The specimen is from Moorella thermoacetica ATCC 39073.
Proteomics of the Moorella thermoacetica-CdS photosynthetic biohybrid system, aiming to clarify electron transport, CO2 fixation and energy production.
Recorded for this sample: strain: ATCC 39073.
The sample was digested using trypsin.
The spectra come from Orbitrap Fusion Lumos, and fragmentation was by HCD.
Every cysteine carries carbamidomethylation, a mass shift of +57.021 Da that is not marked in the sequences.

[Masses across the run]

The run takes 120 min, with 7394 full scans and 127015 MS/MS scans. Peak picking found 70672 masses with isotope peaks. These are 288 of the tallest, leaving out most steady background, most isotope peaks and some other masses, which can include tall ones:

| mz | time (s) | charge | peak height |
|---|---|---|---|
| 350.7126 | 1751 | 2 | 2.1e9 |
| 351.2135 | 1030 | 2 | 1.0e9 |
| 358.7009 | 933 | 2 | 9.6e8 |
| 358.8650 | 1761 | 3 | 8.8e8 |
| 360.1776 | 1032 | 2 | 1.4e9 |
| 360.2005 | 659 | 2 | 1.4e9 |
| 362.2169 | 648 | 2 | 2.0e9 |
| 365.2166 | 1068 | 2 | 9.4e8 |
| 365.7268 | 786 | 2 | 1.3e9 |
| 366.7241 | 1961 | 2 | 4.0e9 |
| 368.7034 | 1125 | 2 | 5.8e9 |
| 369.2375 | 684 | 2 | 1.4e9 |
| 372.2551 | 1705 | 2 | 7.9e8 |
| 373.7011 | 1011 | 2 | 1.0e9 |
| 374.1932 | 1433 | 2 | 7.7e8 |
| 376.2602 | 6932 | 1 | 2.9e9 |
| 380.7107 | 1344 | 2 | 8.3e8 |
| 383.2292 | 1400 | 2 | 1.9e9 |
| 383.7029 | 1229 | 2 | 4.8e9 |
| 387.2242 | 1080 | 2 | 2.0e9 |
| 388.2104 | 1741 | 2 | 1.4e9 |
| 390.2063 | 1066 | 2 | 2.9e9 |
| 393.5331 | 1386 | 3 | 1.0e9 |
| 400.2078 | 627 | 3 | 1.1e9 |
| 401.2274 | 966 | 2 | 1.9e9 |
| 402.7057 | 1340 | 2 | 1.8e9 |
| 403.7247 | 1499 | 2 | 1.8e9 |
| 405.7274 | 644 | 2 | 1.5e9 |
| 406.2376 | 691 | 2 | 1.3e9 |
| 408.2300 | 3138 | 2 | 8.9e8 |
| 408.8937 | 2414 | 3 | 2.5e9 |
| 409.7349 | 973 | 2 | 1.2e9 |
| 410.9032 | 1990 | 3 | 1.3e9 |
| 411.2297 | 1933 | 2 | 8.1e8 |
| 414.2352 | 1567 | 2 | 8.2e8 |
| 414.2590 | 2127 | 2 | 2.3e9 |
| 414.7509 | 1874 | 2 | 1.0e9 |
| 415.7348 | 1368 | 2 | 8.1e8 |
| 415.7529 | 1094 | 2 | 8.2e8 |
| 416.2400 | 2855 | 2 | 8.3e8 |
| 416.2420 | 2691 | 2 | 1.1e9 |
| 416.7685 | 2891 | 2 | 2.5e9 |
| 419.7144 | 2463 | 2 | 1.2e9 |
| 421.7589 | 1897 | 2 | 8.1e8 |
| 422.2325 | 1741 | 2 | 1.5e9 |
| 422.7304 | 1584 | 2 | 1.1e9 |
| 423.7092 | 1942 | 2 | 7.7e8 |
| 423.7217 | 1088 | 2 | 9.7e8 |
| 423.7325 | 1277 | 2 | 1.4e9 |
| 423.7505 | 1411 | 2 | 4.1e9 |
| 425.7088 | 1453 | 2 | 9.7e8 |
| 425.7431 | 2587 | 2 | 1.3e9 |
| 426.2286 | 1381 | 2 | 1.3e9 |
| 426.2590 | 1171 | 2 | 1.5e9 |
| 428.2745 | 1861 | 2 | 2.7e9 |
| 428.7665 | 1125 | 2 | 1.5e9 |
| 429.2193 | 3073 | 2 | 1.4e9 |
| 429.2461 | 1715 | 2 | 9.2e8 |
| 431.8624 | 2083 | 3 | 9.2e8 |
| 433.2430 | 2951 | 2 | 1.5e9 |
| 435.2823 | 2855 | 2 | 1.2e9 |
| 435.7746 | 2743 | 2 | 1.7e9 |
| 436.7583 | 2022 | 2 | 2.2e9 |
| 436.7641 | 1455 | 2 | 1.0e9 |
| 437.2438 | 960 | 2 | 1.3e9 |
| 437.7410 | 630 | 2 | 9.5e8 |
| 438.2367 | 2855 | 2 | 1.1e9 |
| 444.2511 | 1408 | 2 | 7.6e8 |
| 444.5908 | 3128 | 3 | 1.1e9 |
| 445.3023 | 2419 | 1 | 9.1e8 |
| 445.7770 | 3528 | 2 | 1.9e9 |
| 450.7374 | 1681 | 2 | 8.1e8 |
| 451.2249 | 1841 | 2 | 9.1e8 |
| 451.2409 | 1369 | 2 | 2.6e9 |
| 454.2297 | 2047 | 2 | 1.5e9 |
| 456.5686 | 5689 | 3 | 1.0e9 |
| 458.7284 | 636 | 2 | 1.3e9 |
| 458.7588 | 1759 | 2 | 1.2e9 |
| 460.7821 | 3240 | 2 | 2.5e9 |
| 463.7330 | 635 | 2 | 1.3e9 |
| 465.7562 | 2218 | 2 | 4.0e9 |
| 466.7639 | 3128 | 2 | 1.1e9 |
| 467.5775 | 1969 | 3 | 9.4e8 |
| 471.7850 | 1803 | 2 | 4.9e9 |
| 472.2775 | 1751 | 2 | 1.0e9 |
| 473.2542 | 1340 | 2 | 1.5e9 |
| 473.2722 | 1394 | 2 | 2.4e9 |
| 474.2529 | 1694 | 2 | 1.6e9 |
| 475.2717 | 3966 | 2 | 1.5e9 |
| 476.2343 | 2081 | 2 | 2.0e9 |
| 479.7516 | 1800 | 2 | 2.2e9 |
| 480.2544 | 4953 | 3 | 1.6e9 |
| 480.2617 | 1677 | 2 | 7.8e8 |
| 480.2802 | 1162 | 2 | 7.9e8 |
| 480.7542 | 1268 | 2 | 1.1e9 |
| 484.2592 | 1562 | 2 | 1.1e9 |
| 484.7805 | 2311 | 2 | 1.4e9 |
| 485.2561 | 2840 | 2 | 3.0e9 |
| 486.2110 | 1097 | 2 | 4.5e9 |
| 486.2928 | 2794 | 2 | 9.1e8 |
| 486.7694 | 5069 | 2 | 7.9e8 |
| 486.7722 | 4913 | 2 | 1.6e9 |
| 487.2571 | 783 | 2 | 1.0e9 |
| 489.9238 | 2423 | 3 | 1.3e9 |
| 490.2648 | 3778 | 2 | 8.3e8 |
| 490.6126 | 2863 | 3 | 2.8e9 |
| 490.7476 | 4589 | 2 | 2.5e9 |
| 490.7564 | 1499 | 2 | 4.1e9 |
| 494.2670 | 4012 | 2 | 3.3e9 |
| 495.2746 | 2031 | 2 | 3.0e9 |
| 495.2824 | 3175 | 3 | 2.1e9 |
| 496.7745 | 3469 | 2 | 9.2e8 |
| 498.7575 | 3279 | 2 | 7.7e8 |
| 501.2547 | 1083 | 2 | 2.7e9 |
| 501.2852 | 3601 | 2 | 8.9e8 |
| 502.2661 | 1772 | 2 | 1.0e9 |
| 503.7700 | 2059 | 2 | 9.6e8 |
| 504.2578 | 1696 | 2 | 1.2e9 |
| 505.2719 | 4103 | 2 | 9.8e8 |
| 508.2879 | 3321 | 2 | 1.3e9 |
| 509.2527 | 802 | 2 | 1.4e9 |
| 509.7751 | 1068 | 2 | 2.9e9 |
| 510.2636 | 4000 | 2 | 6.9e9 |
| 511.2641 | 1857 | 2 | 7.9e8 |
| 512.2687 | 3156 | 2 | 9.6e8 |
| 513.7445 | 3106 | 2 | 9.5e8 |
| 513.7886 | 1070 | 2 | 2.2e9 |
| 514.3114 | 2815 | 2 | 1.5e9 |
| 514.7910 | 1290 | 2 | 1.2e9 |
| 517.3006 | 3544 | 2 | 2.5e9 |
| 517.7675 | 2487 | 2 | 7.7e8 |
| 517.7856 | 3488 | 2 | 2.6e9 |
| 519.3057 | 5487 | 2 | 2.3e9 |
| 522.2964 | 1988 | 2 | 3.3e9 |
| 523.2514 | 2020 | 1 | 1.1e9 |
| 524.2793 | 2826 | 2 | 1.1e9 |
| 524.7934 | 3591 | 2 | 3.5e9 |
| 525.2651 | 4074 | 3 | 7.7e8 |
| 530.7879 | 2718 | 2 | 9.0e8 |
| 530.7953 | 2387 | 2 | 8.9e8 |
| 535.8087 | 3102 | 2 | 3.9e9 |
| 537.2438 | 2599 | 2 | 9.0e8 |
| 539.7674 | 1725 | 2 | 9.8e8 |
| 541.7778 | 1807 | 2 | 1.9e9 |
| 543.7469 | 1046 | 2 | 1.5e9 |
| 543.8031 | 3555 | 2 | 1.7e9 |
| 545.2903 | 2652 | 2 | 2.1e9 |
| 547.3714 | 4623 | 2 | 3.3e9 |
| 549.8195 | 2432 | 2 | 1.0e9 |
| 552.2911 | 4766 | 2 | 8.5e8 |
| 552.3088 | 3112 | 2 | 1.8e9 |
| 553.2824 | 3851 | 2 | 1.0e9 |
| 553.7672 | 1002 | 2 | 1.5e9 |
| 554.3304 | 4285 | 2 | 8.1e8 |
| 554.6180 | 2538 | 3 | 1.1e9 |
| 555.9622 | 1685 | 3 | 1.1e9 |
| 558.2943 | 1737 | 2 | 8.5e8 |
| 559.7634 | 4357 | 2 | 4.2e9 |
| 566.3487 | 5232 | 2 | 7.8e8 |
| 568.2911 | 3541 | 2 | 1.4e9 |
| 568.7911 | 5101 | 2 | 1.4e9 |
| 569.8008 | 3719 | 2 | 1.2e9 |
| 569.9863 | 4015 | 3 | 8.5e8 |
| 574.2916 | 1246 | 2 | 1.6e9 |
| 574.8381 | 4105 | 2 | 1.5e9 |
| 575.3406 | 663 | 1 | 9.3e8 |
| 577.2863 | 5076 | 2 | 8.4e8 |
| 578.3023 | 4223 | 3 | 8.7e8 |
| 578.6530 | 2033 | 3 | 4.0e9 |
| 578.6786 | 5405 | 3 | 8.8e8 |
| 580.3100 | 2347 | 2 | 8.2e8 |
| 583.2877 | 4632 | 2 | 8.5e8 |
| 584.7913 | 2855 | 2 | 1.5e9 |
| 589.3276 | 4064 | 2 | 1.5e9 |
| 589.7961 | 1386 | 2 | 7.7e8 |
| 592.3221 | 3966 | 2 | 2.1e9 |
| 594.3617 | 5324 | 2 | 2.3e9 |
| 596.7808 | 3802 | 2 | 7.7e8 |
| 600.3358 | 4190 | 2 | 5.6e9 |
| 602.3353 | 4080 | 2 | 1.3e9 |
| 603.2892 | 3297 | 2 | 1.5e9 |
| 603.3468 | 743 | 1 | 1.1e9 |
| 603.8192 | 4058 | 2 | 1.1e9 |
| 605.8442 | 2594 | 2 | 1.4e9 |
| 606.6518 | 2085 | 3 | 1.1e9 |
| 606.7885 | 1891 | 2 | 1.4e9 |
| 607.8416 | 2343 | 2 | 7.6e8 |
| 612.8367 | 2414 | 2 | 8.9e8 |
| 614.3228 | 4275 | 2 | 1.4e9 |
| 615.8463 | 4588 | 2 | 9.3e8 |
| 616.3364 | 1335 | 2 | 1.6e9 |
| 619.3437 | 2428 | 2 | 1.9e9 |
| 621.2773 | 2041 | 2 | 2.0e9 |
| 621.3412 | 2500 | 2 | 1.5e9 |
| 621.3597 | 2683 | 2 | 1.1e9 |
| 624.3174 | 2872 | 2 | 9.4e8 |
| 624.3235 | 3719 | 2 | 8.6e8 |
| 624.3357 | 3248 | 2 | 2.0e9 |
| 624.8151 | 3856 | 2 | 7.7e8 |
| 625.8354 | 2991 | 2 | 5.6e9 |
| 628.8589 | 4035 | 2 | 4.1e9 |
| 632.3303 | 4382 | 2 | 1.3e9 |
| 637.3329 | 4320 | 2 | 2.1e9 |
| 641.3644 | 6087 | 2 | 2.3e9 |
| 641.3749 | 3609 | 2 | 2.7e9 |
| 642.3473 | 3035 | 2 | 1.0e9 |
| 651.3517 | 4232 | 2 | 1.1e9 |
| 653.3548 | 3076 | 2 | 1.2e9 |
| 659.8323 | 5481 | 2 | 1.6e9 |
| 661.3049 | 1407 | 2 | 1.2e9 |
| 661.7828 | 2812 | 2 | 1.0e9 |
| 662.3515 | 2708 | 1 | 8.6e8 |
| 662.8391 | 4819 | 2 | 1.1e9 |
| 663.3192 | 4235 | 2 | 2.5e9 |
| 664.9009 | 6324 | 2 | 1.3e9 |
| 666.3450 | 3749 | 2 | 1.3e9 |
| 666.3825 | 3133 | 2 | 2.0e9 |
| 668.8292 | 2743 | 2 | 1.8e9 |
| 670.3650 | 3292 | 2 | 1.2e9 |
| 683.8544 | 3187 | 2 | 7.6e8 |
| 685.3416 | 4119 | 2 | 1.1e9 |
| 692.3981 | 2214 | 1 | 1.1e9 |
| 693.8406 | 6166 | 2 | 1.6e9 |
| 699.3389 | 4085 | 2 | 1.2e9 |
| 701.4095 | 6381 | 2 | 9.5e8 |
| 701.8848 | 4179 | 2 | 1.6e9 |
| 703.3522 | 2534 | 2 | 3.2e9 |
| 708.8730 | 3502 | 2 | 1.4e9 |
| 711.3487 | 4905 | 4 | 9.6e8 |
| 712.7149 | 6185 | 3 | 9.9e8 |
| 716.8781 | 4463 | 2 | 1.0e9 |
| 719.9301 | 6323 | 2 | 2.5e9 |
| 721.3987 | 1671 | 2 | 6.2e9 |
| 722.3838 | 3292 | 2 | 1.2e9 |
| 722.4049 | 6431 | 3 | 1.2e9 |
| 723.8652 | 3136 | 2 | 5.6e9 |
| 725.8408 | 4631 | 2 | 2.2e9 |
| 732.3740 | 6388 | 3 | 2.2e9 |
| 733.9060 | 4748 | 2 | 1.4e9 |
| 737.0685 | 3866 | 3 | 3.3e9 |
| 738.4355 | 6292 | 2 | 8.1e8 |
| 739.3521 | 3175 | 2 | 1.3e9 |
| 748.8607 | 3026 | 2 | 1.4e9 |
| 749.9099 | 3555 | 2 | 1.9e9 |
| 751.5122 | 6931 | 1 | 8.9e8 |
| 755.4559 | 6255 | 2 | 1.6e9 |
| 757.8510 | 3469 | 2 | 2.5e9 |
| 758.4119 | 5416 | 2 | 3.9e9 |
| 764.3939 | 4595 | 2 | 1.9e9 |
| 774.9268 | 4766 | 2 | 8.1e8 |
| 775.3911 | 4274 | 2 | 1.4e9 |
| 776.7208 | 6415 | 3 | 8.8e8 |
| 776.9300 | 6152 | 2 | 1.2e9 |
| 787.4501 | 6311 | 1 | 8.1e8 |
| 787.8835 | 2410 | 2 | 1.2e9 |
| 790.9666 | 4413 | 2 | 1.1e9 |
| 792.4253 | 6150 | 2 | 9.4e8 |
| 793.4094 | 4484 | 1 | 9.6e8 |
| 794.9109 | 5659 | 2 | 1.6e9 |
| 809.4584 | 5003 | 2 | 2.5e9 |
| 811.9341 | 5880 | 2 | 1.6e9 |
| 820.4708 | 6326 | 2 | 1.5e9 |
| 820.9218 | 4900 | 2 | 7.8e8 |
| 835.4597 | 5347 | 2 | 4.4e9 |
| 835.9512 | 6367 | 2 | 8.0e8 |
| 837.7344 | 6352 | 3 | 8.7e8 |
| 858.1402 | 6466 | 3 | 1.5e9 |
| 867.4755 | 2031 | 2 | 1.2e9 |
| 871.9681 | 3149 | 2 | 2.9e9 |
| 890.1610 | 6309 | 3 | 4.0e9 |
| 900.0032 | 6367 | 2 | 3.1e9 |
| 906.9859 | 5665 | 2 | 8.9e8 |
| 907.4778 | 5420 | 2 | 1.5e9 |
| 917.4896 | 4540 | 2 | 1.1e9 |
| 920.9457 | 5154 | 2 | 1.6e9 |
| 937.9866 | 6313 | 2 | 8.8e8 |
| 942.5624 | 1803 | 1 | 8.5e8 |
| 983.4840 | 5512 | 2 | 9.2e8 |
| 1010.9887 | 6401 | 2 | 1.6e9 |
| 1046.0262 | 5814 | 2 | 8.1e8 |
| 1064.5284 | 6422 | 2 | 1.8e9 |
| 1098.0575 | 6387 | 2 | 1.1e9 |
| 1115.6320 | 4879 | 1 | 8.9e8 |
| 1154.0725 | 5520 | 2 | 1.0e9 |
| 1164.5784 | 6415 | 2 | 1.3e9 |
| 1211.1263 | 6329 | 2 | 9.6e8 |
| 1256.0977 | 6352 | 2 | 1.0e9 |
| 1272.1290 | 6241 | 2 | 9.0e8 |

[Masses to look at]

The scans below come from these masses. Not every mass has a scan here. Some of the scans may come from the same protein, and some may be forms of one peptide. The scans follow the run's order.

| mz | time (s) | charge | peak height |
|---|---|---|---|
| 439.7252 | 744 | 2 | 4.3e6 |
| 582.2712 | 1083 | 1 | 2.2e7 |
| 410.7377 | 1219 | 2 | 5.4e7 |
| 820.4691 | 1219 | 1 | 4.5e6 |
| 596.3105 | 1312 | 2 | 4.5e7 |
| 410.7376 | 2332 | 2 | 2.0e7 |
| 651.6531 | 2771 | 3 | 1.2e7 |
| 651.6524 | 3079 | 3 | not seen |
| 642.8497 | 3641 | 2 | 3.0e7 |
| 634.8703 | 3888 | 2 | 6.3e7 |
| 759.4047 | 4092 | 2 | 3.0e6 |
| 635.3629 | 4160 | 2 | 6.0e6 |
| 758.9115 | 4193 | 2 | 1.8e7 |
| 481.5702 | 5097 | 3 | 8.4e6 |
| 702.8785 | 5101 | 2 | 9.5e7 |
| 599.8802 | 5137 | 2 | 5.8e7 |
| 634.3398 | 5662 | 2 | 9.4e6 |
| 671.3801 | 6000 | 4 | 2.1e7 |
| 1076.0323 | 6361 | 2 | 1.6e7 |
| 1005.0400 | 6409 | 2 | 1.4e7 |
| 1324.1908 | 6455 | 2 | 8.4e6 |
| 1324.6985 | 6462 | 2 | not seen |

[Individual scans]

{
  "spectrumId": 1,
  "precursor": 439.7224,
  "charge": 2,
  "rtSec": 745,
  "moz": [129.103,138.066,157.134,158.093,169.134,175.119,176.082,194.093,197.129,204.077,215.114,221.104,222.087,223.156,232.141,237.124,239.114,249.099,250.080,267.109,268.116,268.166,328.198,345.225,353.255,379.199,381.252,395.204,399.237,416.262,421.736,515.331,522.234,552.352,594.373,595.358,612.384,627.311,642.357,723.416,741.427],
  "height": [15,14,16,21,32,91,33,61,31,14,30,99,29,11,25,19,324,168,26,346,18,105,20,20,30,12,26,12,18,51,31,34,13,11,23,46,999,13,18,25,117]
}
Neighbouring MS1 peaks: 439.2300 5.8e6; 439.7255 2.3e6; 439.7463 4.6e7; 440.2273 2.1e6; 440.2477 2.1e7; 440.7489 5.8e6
Matched peaks: none made
Match: no reliable match
Some peaks fit a peptide that may have been co-isolated: HEPVAIGR [z=2] - y1+ 175.12, y2+ 232.14, b2+ 267.11, y3+ 345.23, y4+ 416.26, y5+ 515.33, y6+ 612.38, y7+ 741.43

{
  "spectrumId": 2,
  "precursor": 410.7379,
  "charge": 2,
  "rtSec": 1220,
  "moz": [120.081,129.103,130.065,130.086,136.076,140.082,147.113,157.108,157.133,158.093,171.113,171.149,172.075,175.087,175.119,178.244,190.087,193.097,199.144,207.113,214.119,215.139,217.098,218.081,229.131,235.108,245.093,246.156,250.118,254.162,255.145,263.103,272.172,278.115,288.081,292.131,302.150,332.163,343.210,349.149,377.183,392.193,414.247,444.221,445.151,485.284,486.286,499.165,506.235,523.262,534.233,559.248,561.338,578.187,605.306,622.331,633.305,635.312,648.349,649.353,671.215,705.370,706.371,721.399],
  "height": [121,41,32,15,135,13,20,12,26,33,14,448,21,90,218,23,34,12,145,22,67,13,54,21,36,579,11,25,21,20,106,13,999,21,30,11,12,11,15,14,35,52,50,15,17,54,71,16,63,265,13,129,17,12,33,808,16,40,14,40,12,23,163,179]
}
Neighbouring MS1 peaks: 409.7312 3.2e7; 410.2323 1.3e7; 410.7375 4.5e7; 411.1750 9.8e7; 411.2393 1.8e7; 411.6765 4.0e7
Matched peaks:
  136.08 imm Y
  157.11 y1-H2O+
  158.09 y1-NH3+
  171.15 a2+
  175.12 y1+
  199.14 b2+
  207.11 internal YA-CO
  214.12 internal VN
  229.13 y2-NH3+
  235.11 internal YA
  246.16 y2+
  250.12 internal NY-CO
  278.12 internal NY
  349.15 internal NYA
  377.18 internal VNY
  392.19 y3-NH3+
  506.24 y4-NH3+
  523.26 y4+
  605.31 y5-NH3+
  622.33 y5+
  721.40 y6+
Match: VVVNYAR
Confidence: probable
Source protein: 3-oxoacyl-[acyl-carrier-protein] reductase (Moth_0948, Q2RJX5)

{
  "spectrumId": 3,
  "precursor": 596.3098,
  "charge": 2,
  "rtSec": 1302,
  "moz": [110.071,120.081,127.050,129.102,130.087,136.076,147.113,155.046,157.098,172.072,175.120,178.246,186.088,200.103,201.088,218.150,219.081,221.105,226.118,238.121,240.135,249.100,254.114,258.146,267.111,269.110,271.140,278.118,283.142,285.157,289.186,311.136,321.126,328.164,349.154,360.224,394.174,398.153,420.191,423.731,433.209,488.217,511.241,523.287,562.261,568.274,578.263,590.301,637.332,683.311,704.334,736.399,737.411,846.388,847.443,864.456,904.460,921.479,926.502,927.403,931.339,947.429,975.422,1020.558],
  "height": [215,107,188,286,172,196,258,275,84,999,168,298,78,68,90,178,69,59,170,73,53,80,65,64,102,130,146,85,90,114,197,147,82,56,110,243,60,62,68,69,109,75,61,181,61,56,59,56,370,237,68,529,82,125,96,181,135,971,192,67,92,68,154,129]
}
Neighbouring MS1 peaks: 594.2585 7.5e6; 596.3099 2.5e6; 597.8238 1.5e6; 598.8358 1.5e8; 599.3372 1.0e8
Matched peaks:
  129.10 y1-H2O+
  130.09 y1-NH3+
  136.08 imm Y
  147.11 y1+
  155.05 b2-NH3+
  157.10 internal VG
  172.07 b2+
  186.09 internal GQ
  218.15 y2+
  254.11 b3-NH3+
  271.14 b3+
  285.16 internal VGQ
  289.19 y3+
  311.14 b4-NH3+
  328.16 b4+
  360.22 y4+
  420.19 internal NYAA
  523.29 y5+
  637.33 y6+
  736.40 y7+
  864.46 y8+
  904.46 y9-NH3+
  921.48 y9+
Match: GNVGQVNYAAAK
Confidence: secure
Source protein: 3-oxoacyl-[acyl-carrier-protein] reductase (Moth_0948, Q2RJX5)

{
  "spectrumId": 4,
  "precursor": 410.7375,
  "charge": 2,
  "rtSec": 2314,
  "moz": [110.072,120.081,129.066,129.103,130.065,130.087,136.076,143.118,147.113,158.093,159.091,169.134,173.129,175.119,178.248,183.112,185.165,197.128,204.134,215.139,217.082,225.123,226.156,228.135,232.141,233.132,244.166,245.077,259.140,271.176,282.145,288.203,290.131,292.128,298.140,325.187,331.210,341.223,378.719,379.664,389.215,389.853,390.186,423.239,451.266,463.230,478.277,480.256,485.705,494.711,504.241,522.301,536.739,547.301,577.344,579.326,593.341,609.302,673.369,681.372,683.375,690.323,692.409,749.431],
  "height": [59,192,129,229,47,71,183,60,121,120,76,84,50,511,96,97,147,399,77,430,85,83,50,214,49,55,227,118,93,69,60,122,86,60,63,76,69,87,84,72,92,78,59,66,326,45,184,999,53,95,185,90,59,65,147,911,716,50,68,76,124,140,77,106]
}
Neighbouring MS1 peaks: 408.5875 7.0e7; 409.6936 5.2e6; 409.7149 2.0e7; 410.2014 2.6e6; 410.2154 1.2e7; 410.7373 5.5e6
Matched peaks:
  120.08 imm F
  129.07 b2+
  158.09 y1-NH3+
  175.12 y1+
  228.14 b3+
  259.14 y2-NH3+
  423.24 y3+
  463.23 y4-NH3+
  480.26 y4+
  593.34 y5+
  692.41 y6+
  749.43 y7+
Match: AGVIGFTR
Confidence: secure
Source protein: 3-oxoacyl-[acyl-carrier-protein] reductase (Moth_0948, Q2RJX5)

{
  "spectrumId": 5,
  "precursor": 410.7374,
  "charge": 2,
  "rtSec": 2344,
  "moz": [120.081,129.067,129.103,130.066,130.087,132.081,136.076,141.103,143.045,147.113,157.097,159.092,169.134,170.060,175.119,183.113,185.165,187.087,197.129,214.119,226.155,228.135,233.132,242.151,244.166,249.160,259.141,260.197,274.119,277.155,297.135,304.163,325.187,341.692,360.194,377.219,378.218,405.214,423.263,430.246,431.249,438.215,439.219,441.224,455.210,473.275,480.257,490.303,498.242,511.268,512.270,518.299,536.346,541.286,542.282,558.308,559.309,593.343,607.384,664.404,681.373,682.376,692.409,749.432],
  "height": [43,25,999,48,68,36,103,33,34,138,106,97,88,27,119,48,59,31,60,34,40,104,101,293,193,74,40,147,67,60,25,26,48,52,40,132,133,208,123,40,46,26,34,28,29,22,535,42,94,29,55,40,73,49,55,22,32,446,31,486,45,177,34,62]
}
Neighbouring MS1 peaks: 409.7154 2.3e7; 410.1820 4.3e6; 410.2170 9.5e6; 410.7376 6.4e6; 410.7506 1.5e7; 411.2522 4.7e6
The same precursor as scan 4 and at about the same time. Recurring here: scan 4's b2+, b3+, y1+, y4+, y5+, y6+ and y7+.
Matched peaks:
  120.08 imm F
  129.07 b2+
  175.12 y1+
  228.14 b3+
  259.14 y2-NH3+
  480.26 y4+
  593.34 y5+
  692.41 y6+
  749.43 y7+
Match: AGVIGFTR
Confidence: secure
Source protein: 3-oxoacyl-[acyl-carrier-protein] reductase (Moth_0948, Q2RJX5)
Further peaks fit a co-eluting peptide: GVGALYIK [z=2] - y1+ 147.11, b2+ 157.10, b3+ 214.12, y2+ 260.20, y3+ 423.26, y4+ 536.35, y5+ 607.38, y6+ 664.40

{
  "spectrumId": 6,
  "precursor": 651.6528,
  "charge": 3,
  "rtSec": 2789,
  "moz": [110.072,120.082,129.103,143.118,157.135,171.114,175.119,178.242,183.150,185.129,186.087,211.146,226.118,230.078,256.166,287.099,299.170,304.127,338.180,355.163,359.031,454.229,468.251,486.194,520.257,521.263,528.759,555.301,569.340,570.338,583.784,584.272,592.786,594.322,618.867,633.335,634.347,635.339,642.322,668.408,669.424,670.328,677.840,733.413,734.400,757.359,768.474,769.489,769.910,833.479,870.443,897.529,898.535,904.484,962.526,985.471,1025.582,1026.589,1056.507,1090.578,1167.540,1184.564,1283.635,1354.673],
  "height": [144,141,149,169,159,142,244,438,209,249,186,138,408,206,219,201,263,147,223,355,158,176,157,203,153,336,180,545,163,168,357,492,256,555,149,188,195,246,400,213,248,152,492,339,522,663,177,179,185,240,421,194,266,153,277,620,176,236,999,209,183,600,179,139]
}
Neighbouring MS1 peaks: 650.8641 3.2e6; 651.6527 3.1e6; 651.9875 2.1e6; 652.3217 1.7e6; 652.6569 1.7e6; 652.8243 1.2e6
Matched peaks:
  110.07 imm H
  143.12 internal AV-CO
  157.14 internal AI-CO
  171.11 internal AV
  175.12 y1+
  185.13 internal AI
  186.09 internal GQ
  230.08 b3+
  256.17 internal AIA
  287.10 b4+
  299.17 internal AVQ
  486.19 b6+
  528.76 y10++
  555.30 y5+
  583.78 y11-H2O++
  584.27 y11-NH3++
  592.79 y11++
  642.32 y12++
  677.84 y13++
  757.36 y7+
  870.44 y8+
  985.47 y9+
  1056.51 y10+
  1167.54 y11-NH3+
  1184.56 y11+
  1283.64 b14+
  1354.67 y13+
Match: DGGGQAIAVQADISDHTAAR
Confidence: secure
Source protein: 3-oxoacyl-[acyl-carrier-protein] reductase (Moth_0948, Q2RJX5)

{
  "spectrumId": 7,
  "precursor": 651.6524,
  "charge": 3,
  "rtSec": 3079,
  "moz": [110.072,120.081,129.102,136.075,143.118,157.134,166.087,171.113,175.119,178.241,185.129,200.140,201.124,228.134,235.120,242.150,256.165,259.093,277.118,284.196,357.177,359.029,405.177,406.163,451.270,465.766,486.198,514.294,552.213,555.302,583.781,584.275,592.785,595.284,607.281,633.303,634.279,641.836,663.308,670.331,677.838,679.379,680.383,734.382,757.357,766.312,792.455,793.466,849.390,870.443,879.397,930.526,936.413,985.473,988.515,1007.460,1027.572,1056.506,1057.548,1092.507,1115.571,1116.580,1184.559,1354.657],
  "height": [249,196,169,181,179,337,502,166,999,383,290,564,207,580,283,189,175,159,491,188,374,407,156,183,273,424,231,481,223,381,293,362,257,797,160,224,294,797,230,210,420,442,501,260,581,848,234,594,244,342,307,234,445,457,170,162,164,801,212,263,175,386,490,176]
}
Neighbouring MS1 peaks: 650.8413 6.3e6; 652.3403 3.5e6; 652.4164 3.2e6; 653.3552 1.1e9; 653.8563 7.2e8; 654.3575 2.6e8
Same precursor as scan 6, but 5 min later. Recurring here: scan 6's y7+, y8+, y9+, y10+, y11+, y11++, y13+ and y13++.
Matched peaks:
  110.07 imm H
  175.12 y1+
  256.17 internal AIA
  284.20 internal IAV
  486.20 b6+
  555.30 y5+
  583.78 y11-H2O++
  584.28 y11-NH3++
  592.79 y11++
  670.33 y6+
  677.84 y13++
  734.38 y14++
  757.36 y7+
  870.44 y8+
  985.47 y9+
  1056.51 y10+
  1184.56 y11+
  1354.66 y13+
Match: DGGGQAIAVQADISDHTAAR
Confidence: secure
Source protein: 3-oxoacyl-[acyl-carrier-protein] reductase (Moth_0948, Q2RJX5)
Further peaks fit a co-eluting peptide: IPGVSWGESSQR [z=2] - y6+ 663.31, y7+ 849.39, y8+ 936.41, y10+ 1092.51

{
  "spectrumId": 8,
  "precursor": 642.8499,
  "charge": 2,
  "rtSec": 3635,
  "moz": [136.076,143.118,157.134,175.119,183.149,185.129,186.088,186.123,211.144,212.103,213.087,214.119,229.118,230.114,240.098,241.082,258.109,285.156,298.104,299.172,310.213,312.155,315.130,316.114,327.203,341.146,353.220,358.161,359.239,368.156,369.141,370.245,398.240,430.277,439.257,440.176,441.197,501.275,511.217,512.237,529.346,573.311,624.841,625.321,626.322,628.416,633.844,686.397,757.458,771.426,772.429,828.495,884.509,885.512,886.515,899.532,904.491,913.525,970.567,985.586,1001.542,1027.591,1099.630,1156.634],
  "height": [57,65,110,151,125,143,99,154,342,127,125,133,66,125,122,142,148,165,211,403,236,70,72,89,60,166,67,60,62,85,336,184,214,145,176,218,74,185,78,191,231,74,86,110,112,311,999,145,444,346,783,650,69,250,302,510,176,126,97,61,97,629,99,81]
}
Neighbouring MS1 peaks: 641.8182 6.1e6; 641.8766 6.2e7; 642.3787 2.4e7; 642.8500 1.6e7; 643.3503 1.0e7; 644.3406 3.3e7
Matched peaks:
  175.12 y1+
  214.12 internal AAA
  229.12 internal EV
  230.11 a2+
  240.10 b2-H2O+
  241.08 b2-NH3+
  258.11 b2+
  298.10 b3-NH3+
  315.13 b3+
  359.24 y3+
  368.16 b4-H2O+
  369.14 b4-NH3+
  430.28 y4+
  440.18 b5-NH3+
  511.22 b6-NH3+
  529.35 y5+
  628.42 y6+
  633.84 precursor-H2O++
  757.46 y7+
  828.50 y8+
  899.53 y9+
  970.57 y10+
  1027.59 y11+
  1156.63 y12+
Match: QEGAAAEVVAAIR
Confidence: secure
Source protein: 3-oxoacyl-[acyl-carrier-protein] reductase (Moth_0948, Q2RJX5)
Further peaks fit a co-eluting peptide: IANVIPVDEAIK [z=2] - b2+ 185.13, b3+ 299.17, b4+ 398.24, y7+ 771.43, y8+ 884.51

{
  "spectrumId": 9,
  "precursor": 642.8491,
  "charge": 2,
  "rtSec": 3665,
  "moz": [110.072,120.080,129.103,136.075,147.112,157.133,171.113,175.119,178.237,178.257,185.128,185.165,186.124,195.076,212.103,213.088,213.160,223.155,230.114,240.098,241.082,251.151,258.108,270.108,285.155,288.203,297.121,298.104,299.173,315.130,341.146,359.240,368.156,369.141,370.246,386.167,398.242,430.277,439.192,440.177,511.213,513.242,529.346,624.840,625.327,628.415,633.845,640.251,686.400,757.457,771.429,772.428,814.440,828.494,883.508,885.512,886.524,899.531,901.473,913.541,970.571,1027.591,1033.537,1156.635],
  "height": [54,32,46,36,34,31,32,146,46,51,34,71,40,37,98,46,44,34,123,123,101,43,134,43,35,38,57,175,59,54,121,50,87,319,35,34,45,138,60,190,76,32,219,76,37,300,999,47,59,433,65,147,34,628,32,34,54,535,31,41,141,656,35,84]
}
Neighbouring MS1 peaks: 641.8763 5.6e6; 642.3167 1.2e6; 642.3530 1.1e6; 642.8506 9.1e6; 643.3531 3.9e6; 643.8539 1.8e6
The same precursor as scan 8. Recurring here: scan 8's y5+, y6+, y7+, y8+, y9+, y10+, y11+ and y12+.
Matched peaks:
  157.13 internal AI-CO
  171.11 internal VA
  175.12 y1+
  185.13 internal AI
  230.11 a2+
  240.10 b2-H2O+
  241.08 b2-NH3+
  258.11 b2+
  288.20 y2+
  297.12 b3-H2O+
  298.10 b3-NH3+
  315.13 b3+
  359.24 y3+
  368.16 b4-H2O+
  369.14 b4-NH3+
  386.17 b4+
  430.28 y4+
  439.19 b5-H2O+
  440.18 b5-NH3+
  511.21 b6-NH3+
  529.35 y5+
  628.42 y6+
  633.85 precursor-H2O++
  640.25 b7-NH3+
  757.46 y7+
  828.49 y8+
  899.53 y9+
  970.57 y10+
  1027.59 y11+
  1156.64 y12+
Match: QEGAAAEVVAAIR
Confidence: secure
Source protein: 3-oxoacyl-[acyl-carrier-protein] reductase (Moth_0948, Q2RJX5)

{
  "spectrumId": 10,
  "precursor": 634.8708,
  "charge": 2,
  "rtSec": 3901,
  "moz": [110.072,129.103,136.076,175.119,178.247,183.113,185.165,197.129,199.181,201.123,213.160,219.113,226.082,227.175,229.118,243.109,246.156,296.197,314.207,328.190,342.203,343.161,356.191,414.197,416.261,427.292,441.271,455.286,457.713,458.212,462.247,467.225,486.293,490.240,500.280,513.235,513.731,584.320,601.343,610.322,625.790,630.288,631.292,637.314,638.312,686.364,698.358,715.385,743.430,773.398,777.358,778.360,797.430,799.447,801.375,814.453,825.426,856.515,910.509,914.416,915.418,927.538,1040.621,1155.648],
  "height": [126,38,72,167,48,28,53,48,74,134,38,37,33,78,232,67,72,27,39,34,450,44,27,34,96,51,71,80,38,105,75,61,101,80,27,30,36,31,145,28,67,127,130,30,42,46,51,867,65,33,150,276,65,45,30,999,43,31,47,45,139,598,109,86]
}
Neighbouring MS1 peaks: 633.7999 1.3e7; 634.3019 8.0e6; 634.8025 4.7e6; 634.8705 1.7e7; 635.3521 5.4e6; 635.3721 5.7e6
Matched peaks:
  175.12 y1+
  185.17 internal LV-CO
  199.18 internal IL-CO
  201.12 a2+
  213.16 internal LV
  227.18 internal IL
  229.12 b2+
  243.11 internal NAG
  246.16 y2+
  314.21 a3+
  342.20 b3+
  356.19 internal NAGI
  416.26 y4+
  427.29 a4+
  441.27 internal DILV
  455.29 b4+
  584.32 y6-NH3+
  601.34 y6+
  698.36 y7-NH3+
  715.39 y7+
  797.43 y8-NH3+
  814.45 y8+
  927.54 y9+
  1040.62 y10+
  1155.65 y11+
Match: LDILVNNAGIAR
Confidence: secure
Source protein: 3-oxoacyl-[acyl-carrier-protein] reductase (Moth_0948, Q2RJX5)
Further peaks fit a co-eluting peptide: DINAITGVPIEK [z=2] - b3+ 343.16, b4+ 414.20, y4+ 486.29, y7+ 743.43, y8+ 856.52

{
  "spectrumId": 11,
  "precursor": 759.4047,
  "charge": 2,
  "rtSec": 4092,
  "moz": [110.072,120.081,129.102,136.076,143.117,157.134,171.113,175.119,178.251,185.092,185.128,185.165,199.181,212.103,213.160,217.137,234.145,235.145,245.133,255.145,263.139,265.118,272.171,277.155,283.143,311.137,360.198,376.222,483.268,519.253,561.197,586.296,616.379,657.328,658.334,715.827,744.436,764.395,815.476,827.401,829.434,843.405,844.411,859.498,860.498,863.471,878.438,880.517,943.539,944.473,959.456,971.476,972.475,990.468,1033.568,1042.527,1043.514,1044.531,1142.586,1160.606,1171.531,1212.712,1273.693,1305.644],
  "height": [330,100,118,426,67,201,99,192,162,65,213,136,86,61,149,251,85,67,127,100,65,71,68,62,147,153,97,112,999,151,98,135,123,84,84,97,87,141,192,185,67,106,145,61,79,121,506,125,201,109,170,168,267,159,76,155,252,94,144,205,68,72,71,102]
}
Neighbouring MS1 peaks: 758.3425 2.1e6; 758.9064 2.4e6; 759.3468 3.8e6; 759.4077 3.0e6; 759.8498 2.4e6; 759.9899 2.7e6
Matched peaks:
  175.12 y1+
  217.14 a2+
  245.13 b2+
  859.50 y9+
  1142.59 y12-H2O+
  1160.61 y12+
  1273.69 y13+
Match: MILDGQ(+0.98)VAVVTGASR
Confidence: uncertain
Source protein: 3-oxoacyl-[acyl-carrier-protein] reductase (Moth_0948, Q2RJX5), if the peptide is right

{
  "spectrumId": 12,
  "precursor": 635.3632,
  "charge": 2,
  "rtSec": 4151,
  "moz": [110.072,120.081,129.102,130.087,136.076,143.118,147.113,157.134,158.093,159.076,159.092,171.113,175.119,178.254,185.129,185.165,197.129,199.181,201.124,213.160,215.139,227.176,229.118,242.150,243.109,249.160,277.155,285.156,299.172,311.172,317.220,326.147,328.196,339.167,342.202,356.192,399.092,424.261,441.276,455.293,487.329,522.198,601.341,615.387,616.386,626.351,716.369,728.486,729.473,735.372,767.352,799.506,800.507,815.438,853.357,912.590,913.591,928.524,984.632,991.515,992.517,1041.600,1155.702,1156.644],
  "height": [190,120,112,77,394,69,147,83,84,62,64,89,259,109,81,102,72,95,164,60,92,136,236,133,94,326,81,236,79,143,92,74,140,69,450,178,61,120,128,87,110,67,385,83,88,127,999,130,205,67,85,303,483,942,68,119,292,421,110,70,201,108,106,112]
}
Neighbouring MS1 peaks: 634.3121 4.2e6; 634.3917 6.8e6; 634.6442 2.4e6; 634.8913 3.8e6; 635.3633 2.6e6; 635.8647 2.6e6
Relative to scan 10, this peptide measures about 0.98 Da heavier. The peaks in common include scan 10's b2+, b3+, y1+ and y6+. Shifted by that mass: that scan's y7+ to 716.37, y8+ to 815.44, y9+ to 928.52, y10+ to 1041.60, y11+ to 1156.64.
Matched peaks:
  158.09 y1-NH3+
  175.12 y1+
  201.12 a2+
  229.12 b2+
  242.15 internal AGI
  243.11 internal NAG
  342.20 b3+
  356.19 internal NAGI
  601.34 y6+
  626.35 precursor-H2O++
  716.37 y7+
  815.44 y8+
  928.52 y9+
  1041.60 y10+
  1156.64 y11+
Match: LDILVN(+0.98)NAGIAR
Confidence: secure
Source protein: 3-oxoacyl-[acyl-carrier-protein] reductase (Moth_0948, Q2RJX5)

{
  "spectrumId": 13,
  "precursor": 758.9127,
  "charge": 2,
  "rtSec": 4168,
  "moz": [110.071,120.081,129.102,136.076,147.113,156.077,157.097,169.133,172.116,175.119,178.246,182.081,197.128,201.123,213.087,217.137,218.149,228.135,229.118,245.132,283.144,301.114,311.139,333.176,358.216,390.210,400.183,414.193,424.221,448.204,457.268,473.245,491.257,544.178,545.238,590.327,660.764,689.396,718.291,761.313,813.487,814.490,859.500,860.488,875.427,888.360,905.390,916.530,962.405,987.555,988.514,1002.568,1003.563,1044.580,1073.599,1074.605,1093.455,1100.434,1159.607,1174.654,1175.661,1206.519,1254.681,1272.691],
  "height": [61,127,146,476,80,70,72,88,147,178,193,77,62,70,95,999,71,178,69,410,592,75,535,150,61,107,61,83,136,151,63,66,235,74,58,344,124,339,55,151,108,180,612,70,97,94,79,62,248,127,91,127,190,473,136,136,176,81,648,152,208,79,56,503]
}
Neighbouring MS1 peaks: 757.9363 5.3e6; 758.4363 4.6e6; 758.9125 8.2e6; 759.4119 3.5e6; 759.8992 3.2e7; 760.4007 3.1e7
Matched peaks:
  175.12 y1+
  201.12 internal VT
  217.14 a2+
  228.14 internal QV
  229.12 internal LD
  245.13 b2+
  301.11 internal DGQ
  358.22 b3+
  390.21 y4+
  400.18 internal DGQV
  473.25 b4+
  491.26 y5+
  590.33 y6+
  689.40 y7+
  859.50 y9+
  987.56 y10+
  1044.58 y11+
  1159.61 y12+
  1254.68 y13-H2O+
  1272.69 y13+
Match: MILDGQVAVVTGASR
Confidence: secure
Source protein: 3-oxoacyl-[acyl-carrier-protein] reductase (Moth_0948, Q2RJX5)

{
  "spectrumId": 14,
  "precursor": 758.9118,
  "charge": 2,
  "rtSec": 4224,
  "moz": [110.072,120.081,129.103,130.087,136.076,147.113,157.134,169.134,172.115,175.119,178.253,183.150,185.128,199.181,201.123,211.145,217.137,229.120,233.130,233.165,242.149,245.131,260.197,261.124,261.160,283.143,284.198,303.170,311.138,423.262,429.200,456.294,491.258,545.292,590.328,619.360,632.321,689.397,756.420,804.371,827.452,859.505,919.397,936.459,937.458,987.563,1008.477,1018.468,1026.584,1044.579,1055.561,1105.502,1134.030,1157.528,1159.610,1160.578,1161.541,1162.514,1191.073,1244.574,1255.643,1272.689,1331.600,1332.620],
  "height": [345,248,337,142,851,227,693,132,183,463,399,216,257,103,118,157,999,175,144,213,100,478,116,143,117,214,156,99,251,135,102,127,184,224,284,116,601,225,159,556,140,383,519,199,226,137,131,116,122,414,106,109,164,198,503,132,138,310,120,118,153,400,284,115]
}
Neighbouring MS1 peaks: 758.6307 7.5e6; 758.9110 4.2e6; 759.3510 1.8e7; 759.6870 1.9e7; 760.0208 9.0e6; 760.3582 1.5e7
The same precursor as scan 13. The peaks in common include that scan's y5+, y6+, y7+, y9+, y10+, y11+, y12+ and y13+.
Matched peaks:
  175.12 y1+
  217.14 a2+
  245.13 b2+
  491.26 y5+
  590.33 y6+
  689.40 y7+
  859.51 y9+
  987.56 y10+
  1026.58 b10+
  1044.58 y11+
  1159.61 y12+
  1272.69 y13+
Match: MILDGQVAVVTGASR
Confidence: secure
Source protein: 3-oxoacyl-[acyl-carrier-protein] reductase (Moth_0948, Q2RJX5)

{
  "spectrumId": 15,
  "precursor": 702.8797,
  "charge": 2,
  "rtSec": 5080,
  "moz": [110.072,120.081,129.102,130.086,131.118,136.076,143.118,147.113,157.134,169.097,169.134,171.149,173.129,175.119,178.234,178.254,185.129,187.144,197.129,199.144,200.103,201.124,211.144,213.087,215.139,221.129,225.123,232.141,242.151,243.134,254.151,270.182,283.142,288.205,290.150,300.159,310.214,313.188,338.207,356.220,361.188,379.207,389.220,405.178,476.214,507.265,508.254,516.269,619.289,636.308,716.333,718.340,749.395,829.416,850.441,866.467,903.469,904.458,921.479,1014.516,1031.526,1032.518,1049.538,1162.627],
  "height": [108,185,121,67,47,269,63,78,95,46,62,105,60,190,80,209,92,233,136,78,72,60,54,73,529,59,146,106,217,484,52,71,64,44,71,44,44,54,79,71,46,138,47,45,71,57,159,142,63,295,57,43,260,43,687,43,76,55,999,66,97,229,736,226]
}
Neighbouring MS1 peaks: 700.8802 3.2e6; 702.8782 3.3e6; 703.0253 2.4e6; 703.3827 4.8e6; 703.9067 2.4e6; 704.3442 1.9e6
Matched peaks:
  120.08 imm F
  175.12 y1+
  200.10 internal QA
  215.14 a2+
  225.12 b2-H2O+
  232.14 y2+
  242.15 internal IQ
  243.13 b2+
  313.19 internal IQA
  338.21 b3-H2O+
  356.22 b3+
  379.21 y3+
  405.18 internal QEF
  508.25 y4+
  516.27 y9-H2O++
  619.29 y5-NH3+
  636.31 y5+
  749.40 y6+
  850.44 y7+
  903.47 y8-H2O+
  904.46 y8-NH3+
  921.48 y8+
  1031.53 y9-H2O+
  1032.52 y9-NH3+
  1049.54 y9+
  1162.63 y10+
Match: ELIQATIQEFGR
Confidence: secure
Source protein: 3-oxoacyl-[acyl-carrier-protein] reductase (Moth_0948, Q2RJX5)

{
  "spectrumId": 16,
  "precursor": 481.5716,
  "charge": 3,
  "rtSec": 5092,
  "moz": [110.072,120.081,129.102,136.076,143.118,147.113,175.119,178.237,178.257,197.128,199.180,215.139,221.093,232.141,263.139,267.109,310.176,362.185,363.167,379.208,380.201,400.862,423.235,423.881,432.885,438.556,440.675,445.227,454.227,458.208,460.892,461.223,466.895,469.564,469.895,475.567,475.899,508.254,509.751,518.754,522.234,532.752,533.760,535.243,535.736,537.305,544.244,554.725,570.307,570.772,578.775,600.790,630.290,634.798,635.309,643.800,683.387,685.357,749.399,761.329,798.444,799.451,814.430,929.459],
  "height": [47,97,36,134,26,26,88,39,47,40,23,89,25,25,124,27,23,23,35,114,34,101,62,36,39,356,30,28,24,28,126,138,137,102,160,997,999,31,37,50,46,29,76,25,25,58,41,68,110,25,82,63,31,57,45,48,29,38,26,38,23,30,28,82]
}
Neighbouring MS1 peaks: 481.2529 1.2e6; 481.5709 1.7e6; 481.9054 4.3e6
Matched peaks: none made
Match: not identified

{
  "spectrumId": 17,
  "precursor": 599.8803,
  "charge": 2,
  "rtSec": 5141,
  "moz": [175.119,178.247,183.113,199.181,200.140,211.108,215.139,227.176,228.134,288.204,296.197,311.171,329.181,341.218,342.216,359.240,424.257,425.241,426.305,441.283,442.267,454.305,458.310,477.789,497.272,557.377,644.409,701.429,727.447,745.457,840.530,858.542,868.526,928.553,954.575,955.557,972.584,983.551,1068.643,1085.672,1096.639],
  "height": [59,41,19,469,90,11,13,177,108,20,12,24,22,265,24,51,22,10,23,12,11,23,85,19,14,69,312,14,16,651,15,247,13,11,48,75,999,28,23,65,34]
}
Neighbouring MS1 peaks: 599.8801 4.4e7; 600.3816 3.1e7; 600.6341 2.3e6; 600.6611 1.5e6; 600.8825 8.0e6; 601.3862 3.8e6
Matched peaks:
  175.12 y1+
  199.18 a2+
  200.14 internal IN-CO
  215.14 internal LT
  227.18 b2+
  228.13 internal IN
  288.20 y2+
  311.17 internal NLT-H2O
  329.18 internal NLT
  341.22 b3+
  342.22 y3-NH3+
  359.24 y3+
  426.31 a4+
  441.28 y4-NH3+
  442.27 internal INLT
  454.31 b4+
  458.31 y4+
  477.79 y9-H2O++
  557.38 y5+
  644.41 y6+
  727.45 y7-H2O+
  745.46 y7+
  858.54 y8+
  954.58 y9-H2O+
  955.56 y9-NH3+
  972.58 y9+
  1068.64 y10-NH3+
  1085.67 y10+
Match: IINLTSVVALR
Confidence: secure
Source protein: 3-oxoacyl-[acyl-carrier-protein] reductase (Moth_0948, Q2RJX5)

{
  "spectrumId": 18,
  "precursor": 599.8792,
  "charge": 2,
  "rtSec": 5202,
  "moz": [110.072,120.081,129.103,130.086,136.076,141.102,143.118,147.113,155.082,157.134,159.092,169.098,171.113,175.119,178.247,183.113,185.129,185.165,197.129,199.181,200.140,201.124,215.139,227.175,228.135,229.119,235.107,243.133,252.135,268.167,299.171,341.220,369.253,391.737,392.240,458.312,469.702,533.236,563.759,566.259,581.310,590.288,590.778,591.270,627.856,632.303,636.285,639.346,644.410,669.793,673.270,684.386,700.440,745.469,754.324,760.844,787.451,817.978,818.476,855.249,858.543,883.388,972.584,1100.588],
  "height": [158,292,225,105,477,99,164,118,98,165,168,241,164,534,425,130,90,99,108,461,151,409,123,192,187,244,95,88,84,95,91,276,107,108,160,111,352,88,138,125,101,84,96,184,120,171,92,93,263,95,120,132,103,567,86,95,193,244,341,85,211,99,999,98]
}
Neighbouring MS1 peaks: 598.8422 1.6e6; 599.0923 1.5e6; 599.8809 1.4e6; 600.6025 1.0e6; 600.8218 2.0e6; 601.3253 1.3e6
Same precursor as scan 17. Shared peaks include scan 17's b2+, b3+, y1+, y4+, y6+, y7+, y8+ and y9+.
Matched peaks:
  175.12 y1+
  199.18 a2+
  227.18 b2+
  341.22 b3+
  458.31 y4+
  644.41 y6+
  745.47 y7+
  858.54 y8+
  972.58 y9+
Match: IINLTSVVALR
Confidence: secure
Source protein: 3-oxoacyl-[acyl-carrier-protein] reductase (Moth_0948, Q2RJX5)

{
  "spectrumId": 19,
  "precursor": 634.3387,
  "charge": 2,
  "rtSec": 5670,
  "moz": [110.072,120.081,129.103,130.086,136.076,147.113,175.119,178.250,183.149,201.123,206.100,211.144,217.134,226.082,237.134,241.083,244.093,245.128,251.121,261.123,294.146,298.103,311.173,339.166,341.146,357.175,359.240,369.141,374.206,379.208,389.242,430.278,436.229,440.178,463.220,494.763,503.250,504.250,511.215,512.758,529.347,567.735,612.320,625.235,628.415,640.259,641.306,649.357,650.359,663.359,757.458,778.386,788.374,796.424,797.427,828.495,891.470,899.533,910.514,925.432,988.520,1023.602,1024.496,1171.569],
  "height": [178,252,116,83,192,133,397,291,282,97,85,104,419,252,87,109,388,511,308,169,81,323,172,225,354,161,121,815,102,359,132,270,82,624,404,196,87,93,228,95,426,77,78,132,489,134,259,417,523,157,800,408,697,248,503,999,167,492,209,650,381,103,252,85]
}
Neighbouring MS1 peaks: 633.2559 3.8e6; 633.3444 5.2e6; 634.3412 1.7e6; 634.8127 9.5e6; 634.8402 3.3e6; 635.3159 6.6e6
Relative to scan 9, this peptide measures about 17.02 Da lighter. Shared peaks include scan 9's y1+, y3+, y4+, y5+, y6+, y7+, y8+ and y9+. Moved by the same mass: that scan's b2+ to 241.08, b3+ to 298.10, b4+ to 369.14.
Matched peaks:
  175.12 y1+
  241.08 b2+
  298.10 b3+
  341.15 a4+
  359.24 y3+
  369.14 b4+
  430.28 y4+
  440.18 b5+
  511.22 b6+
  529.35 y5+
  628.42 y6+
  640.26 b7+
  757.46 y7+
  828.50 y8+
  899.53 y9+
Match: (-17.03)-QEGAAAEVVAAIR
Confidence: secure
Source protein: 3-oxoacyl-[acyl-carrier-protein] reductase (Moth_0948, Q2RJX5)
Further peaks fit a co-eluting peptide: ENLLFPYLEK [z=2] - y1+ 147.11, b2+ 244.09, b3+ 357.18, y3+ 389.24, y5+ 649.36, y6+ 796.42

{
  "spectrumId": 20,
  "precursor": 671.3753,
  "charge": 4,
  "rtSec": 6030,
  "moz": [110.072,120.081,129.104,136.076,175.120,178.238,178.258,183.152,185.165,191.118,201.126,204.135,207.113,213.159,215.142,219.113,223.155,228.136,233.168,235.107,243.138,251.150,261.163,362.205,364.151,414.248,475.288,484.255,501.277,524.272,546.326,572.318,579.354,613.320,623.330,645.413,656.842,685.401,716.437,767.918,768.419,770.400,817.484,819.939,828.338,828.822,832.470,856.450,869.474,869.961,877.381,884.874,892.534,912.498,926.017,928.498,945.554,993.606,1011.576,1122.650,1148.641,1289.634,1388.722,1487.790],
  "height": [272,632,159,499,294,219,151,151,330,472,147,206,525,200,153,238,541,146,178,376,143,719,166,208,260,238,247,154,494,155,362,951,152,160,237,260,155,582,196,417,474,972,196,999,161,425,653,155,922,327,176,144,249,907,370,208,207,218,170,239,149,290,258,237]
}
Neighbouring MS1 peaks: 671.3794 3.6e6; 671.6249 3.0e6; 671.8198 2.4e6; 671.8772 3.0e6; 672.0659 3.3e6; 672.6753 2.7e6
Matched peaks:
  110.07 imm H
  120.08 imm F
  175.12 y1+
  185.17 internal VL-CO
  213.16 internal VL
  223.16 a2+
  228.14 internal VAG
  233.17 internal LF-CO
  251.15 b2+
  261.16 internal LF
  414.25 y4+
  484.26 y5-NH3+
  501.28 y5+
  572.32 y6+
  656.84 b12++
  685.40 y7+
  770.40 b15++
  819.94 b16++
  832.47 y8+
  869.47 b17++
  926.02 b18++
  945.55 y9+
Match: HIPLGRPGEPEEVAGVVLFLASPAAR
Confidence: probable
Source protein: 3-oxoacyl-[acyl-carrier-protein] reductase (Moth_0948, Q2RJX5)

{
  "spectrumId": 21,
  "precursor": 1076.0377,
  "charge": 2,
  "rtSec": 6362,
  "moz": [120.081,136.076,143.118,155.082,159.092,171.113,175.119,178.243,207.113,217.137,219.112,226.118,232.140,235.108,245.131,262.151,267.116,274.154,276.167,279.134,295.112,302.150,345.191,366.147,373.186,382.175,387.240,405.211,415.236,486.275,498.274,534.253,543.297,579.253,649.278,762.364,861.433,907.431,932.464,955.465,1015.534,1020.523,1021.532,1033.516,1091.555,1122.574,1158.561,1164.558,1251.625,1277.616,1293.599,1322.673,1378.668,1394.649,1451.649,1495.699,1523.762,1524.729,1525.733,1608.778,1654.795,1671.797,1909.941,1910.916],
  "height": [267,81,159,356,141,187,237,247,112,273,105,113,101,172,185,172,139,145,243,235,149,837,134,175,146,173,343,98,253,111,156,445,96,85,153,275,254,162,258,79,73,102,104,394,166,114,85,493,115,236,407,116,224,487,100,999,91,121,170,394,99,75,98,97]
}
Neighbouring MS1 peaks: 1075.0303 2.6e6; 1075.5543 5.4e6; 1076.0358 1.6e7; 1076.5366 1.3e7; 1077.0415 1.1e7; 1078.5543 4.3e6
Matched peaks:
  120.08 imm F
  143.12 a2+
  155.08 internal PG
  171.11 b2+
  175.12 y1+
  226.12 internal APG
  276.17 y2+
  302.15 internal PGF
  373.19 internal APGF
  405.21 y3+
  415.24 internal PGFI
  534.25 y4+
  543.30 b6+
  649.28 y5+
  762.36 y6+
  861.43 y7+
  932.46 y8+
  955.47 y17++
  1033.52 y9+
  1164.56 y10+
  1293.60 y11+
  1394.65 y12+
  1495.70 y13+
  1608.78 y14+
Match: AVAPGFITTEMTAVLDEETR
Confidence: secure
Source protein: 3-oxoacyl-[acyl-carrier-protein] reductase (Moth_0948, Q2RJX5)

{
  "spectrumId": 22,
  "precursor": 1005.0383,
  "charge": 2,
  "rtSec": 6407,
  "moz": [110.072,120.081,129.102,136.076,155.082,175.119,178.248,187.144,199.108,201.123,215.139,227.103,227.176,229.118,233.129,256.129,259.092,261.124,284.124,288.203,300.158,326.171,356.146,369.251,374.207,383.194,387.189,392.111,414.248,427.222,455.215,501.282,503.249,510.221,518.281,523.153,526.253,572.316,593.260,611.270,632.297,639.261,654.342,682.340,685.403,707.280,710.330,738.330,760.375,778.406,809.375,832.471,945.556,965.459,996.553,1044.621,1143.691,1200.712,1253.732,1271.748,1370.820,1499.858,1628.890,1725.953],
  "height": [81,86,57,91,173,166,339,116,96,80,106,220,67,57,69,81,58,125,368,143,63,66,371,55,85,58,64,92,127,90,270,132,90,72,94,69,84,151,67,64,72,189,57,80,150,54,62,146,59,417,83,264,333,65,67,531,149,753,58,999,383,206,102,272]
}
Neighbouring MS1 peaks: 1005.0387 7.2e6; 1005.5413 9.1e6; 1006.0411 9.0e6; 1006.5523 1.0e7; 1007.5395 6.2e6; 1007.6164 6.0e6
Against scan 20, this peptide measures about 673.41 Da lighter. Shared peaks include that scan's y1+, y4+, y5+, y6+, y7+, y8+ and y9+.
Matched peaks:
  120.08 imm F
  155.08 b2+
  175.12 y1+
  199.11 internal EP-CO
  201.12 internal EV-CO
  227.10 internal EP
  229.12 internal EV
  256.13 a3+
  259.09 internal EE
  284.12 b3+
  300.16 internal EVA
  356.15 internal EPE
  369.25 internal GVVL
  414.25 y4+
  455.22 internal PEEV
  501.28 y5+
  510.22 b5+
  526.25 internal PEEVA
  572.32 y6+
  611.27 a6+
  639.26 b6+
  685.40 y7+
  738.33 b7+
  809.38 b8+
  832.47 y8+
  945.56 y9+
  965.46 b10+
  1044.62 y10+
  1143.69 y11+
  1200.71 y12+
  1253.73 y13-H2O+
  1271.75 y13+
  1370.82 y14+
  1499.86 y15+
  1628.89 y16+
  1725.95 y17+
Match: PGEPEEVAGVVLFLASPAAR
Confidence: secure
Source protein: 3-oxoacyl-[acyl-carrier-protein] reductase (Moth_0948, Q2RJX5)

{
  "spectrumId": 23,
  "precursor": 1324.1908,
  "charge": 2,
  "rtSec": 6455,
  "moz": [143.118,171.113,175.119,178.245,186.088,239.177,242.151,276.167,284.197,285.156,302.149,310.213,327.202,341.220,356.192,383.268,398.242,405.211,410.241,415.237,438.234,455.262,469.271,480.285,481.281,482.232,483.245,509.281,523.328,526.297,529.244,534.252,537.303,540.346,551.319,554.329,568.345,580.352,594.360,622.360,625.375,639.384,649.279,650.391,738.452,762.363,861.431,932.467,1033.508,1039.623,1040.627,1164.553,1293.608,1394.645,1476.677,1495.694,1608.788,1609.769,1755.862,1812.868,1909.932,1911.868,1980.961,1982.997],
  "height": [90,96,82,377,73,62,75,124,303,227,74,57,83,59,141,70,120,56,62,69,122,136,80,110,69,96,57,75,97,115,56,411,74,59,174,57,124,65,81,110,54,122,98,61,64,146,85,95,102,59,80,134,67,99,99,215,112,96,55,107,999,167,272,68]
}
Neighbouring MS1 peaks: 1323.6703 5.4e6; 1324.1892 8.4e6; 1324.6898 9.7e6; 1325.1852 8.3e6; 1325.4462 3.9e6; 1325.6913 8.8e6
Compared with scan 21, the neutral mass is about 496.31 Da heavier. Recurring here: that scan's y7+, y8+, y9+, y10+, y11+, y12+, y13+ and y14+.
Matched peaks:
  143.12 a2+
  171.11 b2+
  175.12 y1+
  186.09 internal NA
  242.15 internal AVA
  276.17 y2+
  284.20 b3+
  285.16 internal VNA
  302.15 internal PGF
  327.20 internal LVN
  356.19 internal NAVA
  383.27 b4+
  398.24 internal LVNA
  405.21 y3+
  415.24 internal PGFI
  480.29 b5-NH3+
  534.25 y4+
  540.35 a6+
  551.32 b6-NH3+
  568.35 b6+
  649.28 y5+
  650.39 b7-NH3+
  738.45 b8+
  762.36 y6+
  861.43 y7+
  932.47 y8+
  1033.51 y9+
  1164.55 y10+
  1293.61 y11+
  1394.65 y12+
  1495.69 y13+
  1608.79 y14+
  1755.86 y15+
  1812.87 y16+
  1909.93 y17+
  1980.96 y18+
Match: GILVNAVAPGFITTEMTAVLDEETR
Confidence: secure
Source protein: 3-oxoacyl-[acyl-carrier-protein] reductase (Moth_0948, Q2RJX5)

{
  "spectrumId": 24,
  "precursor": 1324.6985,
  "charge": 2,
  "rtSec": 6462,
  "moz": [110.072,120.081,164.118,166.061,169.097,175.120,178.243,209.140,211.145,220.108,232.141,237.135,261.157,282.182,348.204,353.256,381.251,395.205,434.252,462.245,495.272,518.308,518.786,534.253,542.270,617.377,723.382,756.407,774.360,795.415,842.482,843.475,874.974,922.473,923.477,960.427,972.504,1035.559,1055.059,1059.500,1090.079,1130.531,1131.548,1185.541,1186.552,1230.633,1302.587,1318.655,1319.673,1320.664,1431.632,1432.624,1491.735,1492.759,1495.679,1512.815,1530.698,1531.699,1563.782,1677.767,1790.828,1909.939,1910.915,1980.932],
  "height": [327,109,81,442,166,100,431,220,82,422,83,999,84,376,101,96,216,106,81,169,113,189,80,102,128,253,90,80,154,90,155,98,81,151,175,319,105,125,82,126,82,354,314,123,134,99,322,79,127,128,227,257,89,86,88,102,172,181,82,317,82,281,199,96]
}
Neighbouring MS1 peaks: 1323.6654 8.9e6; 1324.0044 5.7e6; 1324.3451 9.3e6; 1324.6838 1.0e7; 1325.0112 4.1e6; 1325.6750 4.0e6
Matched peaks:
  120.08 imm F
  175.12 y1+
  534.25 y4+
  1230.63 y23-NH3++
  1495.68 y13+
  1909.94 y17+
  1980.93 y18+
Match: GILVNAVAPGFITTEMTAVLDEETR selected as M+1
Confidence: uncertain
Source protein: 3-oxoacyl-[acyl-carrier-protein] reductase (Moth_0948, Q2RJX5), if the peptide is right

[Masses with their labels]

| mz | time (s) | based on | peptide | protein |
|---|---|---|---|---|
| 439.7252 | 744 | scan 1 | unknown | - |
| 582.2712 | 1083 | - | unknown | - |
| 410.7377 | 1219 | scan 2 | VVVNYAR | 3-oxoacyl-[acyl-carrier-protein] reductase (Q2RJX5) |
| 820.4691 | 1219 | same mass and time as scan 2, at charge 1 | VVVNYAR | 3-oxoacyl-[acyl-carrier-protein] reductase (Q2RJX5) |
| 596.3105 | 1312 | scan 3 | GNVGQVNYAAAK | 3-oxoacyl-[acyl-carrier-protein] reductase (Q2RJX5) |
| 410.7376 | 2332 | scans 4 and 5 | AGVIGFTR | 3-oxoacyl-[acyl-carrier-protein] reductase (Q2RJX5) |
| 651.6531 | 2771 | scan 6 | DGGGQAIAVQADISDHTAAR | 3-oxoacyl-[acyl-carrier-protein] reductase (Q2RJX5) |
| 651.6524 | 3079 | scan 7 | DGGGQAIAVQADISDHTAAR | 3-oxoacyl-[acyl-carrier-protein] reductase (Q2RJX5) |
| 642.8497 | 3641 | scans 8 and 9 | QEGAAAEVVAAIR | 3-oxoacyl-[acyl-carrier-protein] reductase (Q2RJX5) |
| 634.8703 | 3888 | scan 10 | LDILVNNAGIAR | 3-oxoacyl-[acyl-carrier-protein] reductase (Q2RJX5) |
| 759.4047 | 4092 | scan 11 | MILDGQ(+0.98)VAVVTGASR (only a guess) | 3-oxoacyl-[acyl-carrier-protein] reductase (Q2RJX5), if the peptide is right |
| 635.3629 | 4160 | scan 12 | LDILVN(+0.98)NAGIAR | 3-oxoacyl-[acyl-carrier-protein] reductase (Q2RJX5) |
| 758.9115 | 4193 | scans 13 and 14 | MILDGQVAVVTGASR | 3-oxoacyl-[acyl-carrier-protein] reductase (Q2RJX5) |
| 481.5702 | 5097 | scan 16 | unknown | - |
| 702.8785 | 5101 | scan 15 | ELIQATIQEFGR | 3-oxoacyl-[acyl-carrier-protein] reductase (Q2RJX5) |
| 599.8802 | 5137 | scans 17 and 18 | IINLTSVVALR | 3-oxoacyl-[acyl-carrier-protein] reductase (Q2RJX5) |
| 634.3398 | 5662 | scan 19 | (-17.03)-QEGAAAEVVAAIR | 3-oxoacyl-[acyl-carrier-protein] reductase (Q2RJX5) |
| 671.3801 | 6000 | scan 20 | HIPLGRPGEPEEVAGVVLFLASPAAR | 3-oxoacyl-[acyl-carrier-protein] reductase (Q2RJX5) |
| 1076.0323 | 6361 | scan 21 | AVAPGFITTEMTAVLDEETR | 3-oxoacyl-[acyl-carrier-protein] reductase (Q2RJX5) |
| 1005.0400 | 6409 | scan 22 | PGEPEEVAGVVLFLASPAAR | 3-oxoacyl-[acyl-carrier-protein] reductase (Q2RJX5) |
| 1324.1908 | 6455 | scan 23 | GILVNAVAPGFITTEMTAVLDEETR | 3-oxoacyl-[acyl-carrier-protein] reductase (Q2RJX5) |
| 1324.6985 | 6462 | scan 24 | GILVNAVAPGFITTEMTAVLDEETR selected as M+1 (only a guess) | 3-oxoacyl-[acyl-carrier-protein] reductase (Q2RJX5), if the peptide is right |

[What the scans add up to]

- Scans 2, 3, 4, 5, 6, 7, 8, 9, 10, 12, 13, 14, 15, 17, 18, 19, 20, 21, 22 and 23: 13 peptides of 3-oxoacyl-[acyl-carrier-protein] reductase (Moth_0948, Q2RJX5). These scans cover residues 1-15, 32-95, 137-167, 177-201 and 207-232 of its 249 residues. Scans 11 and 24 may belong here too.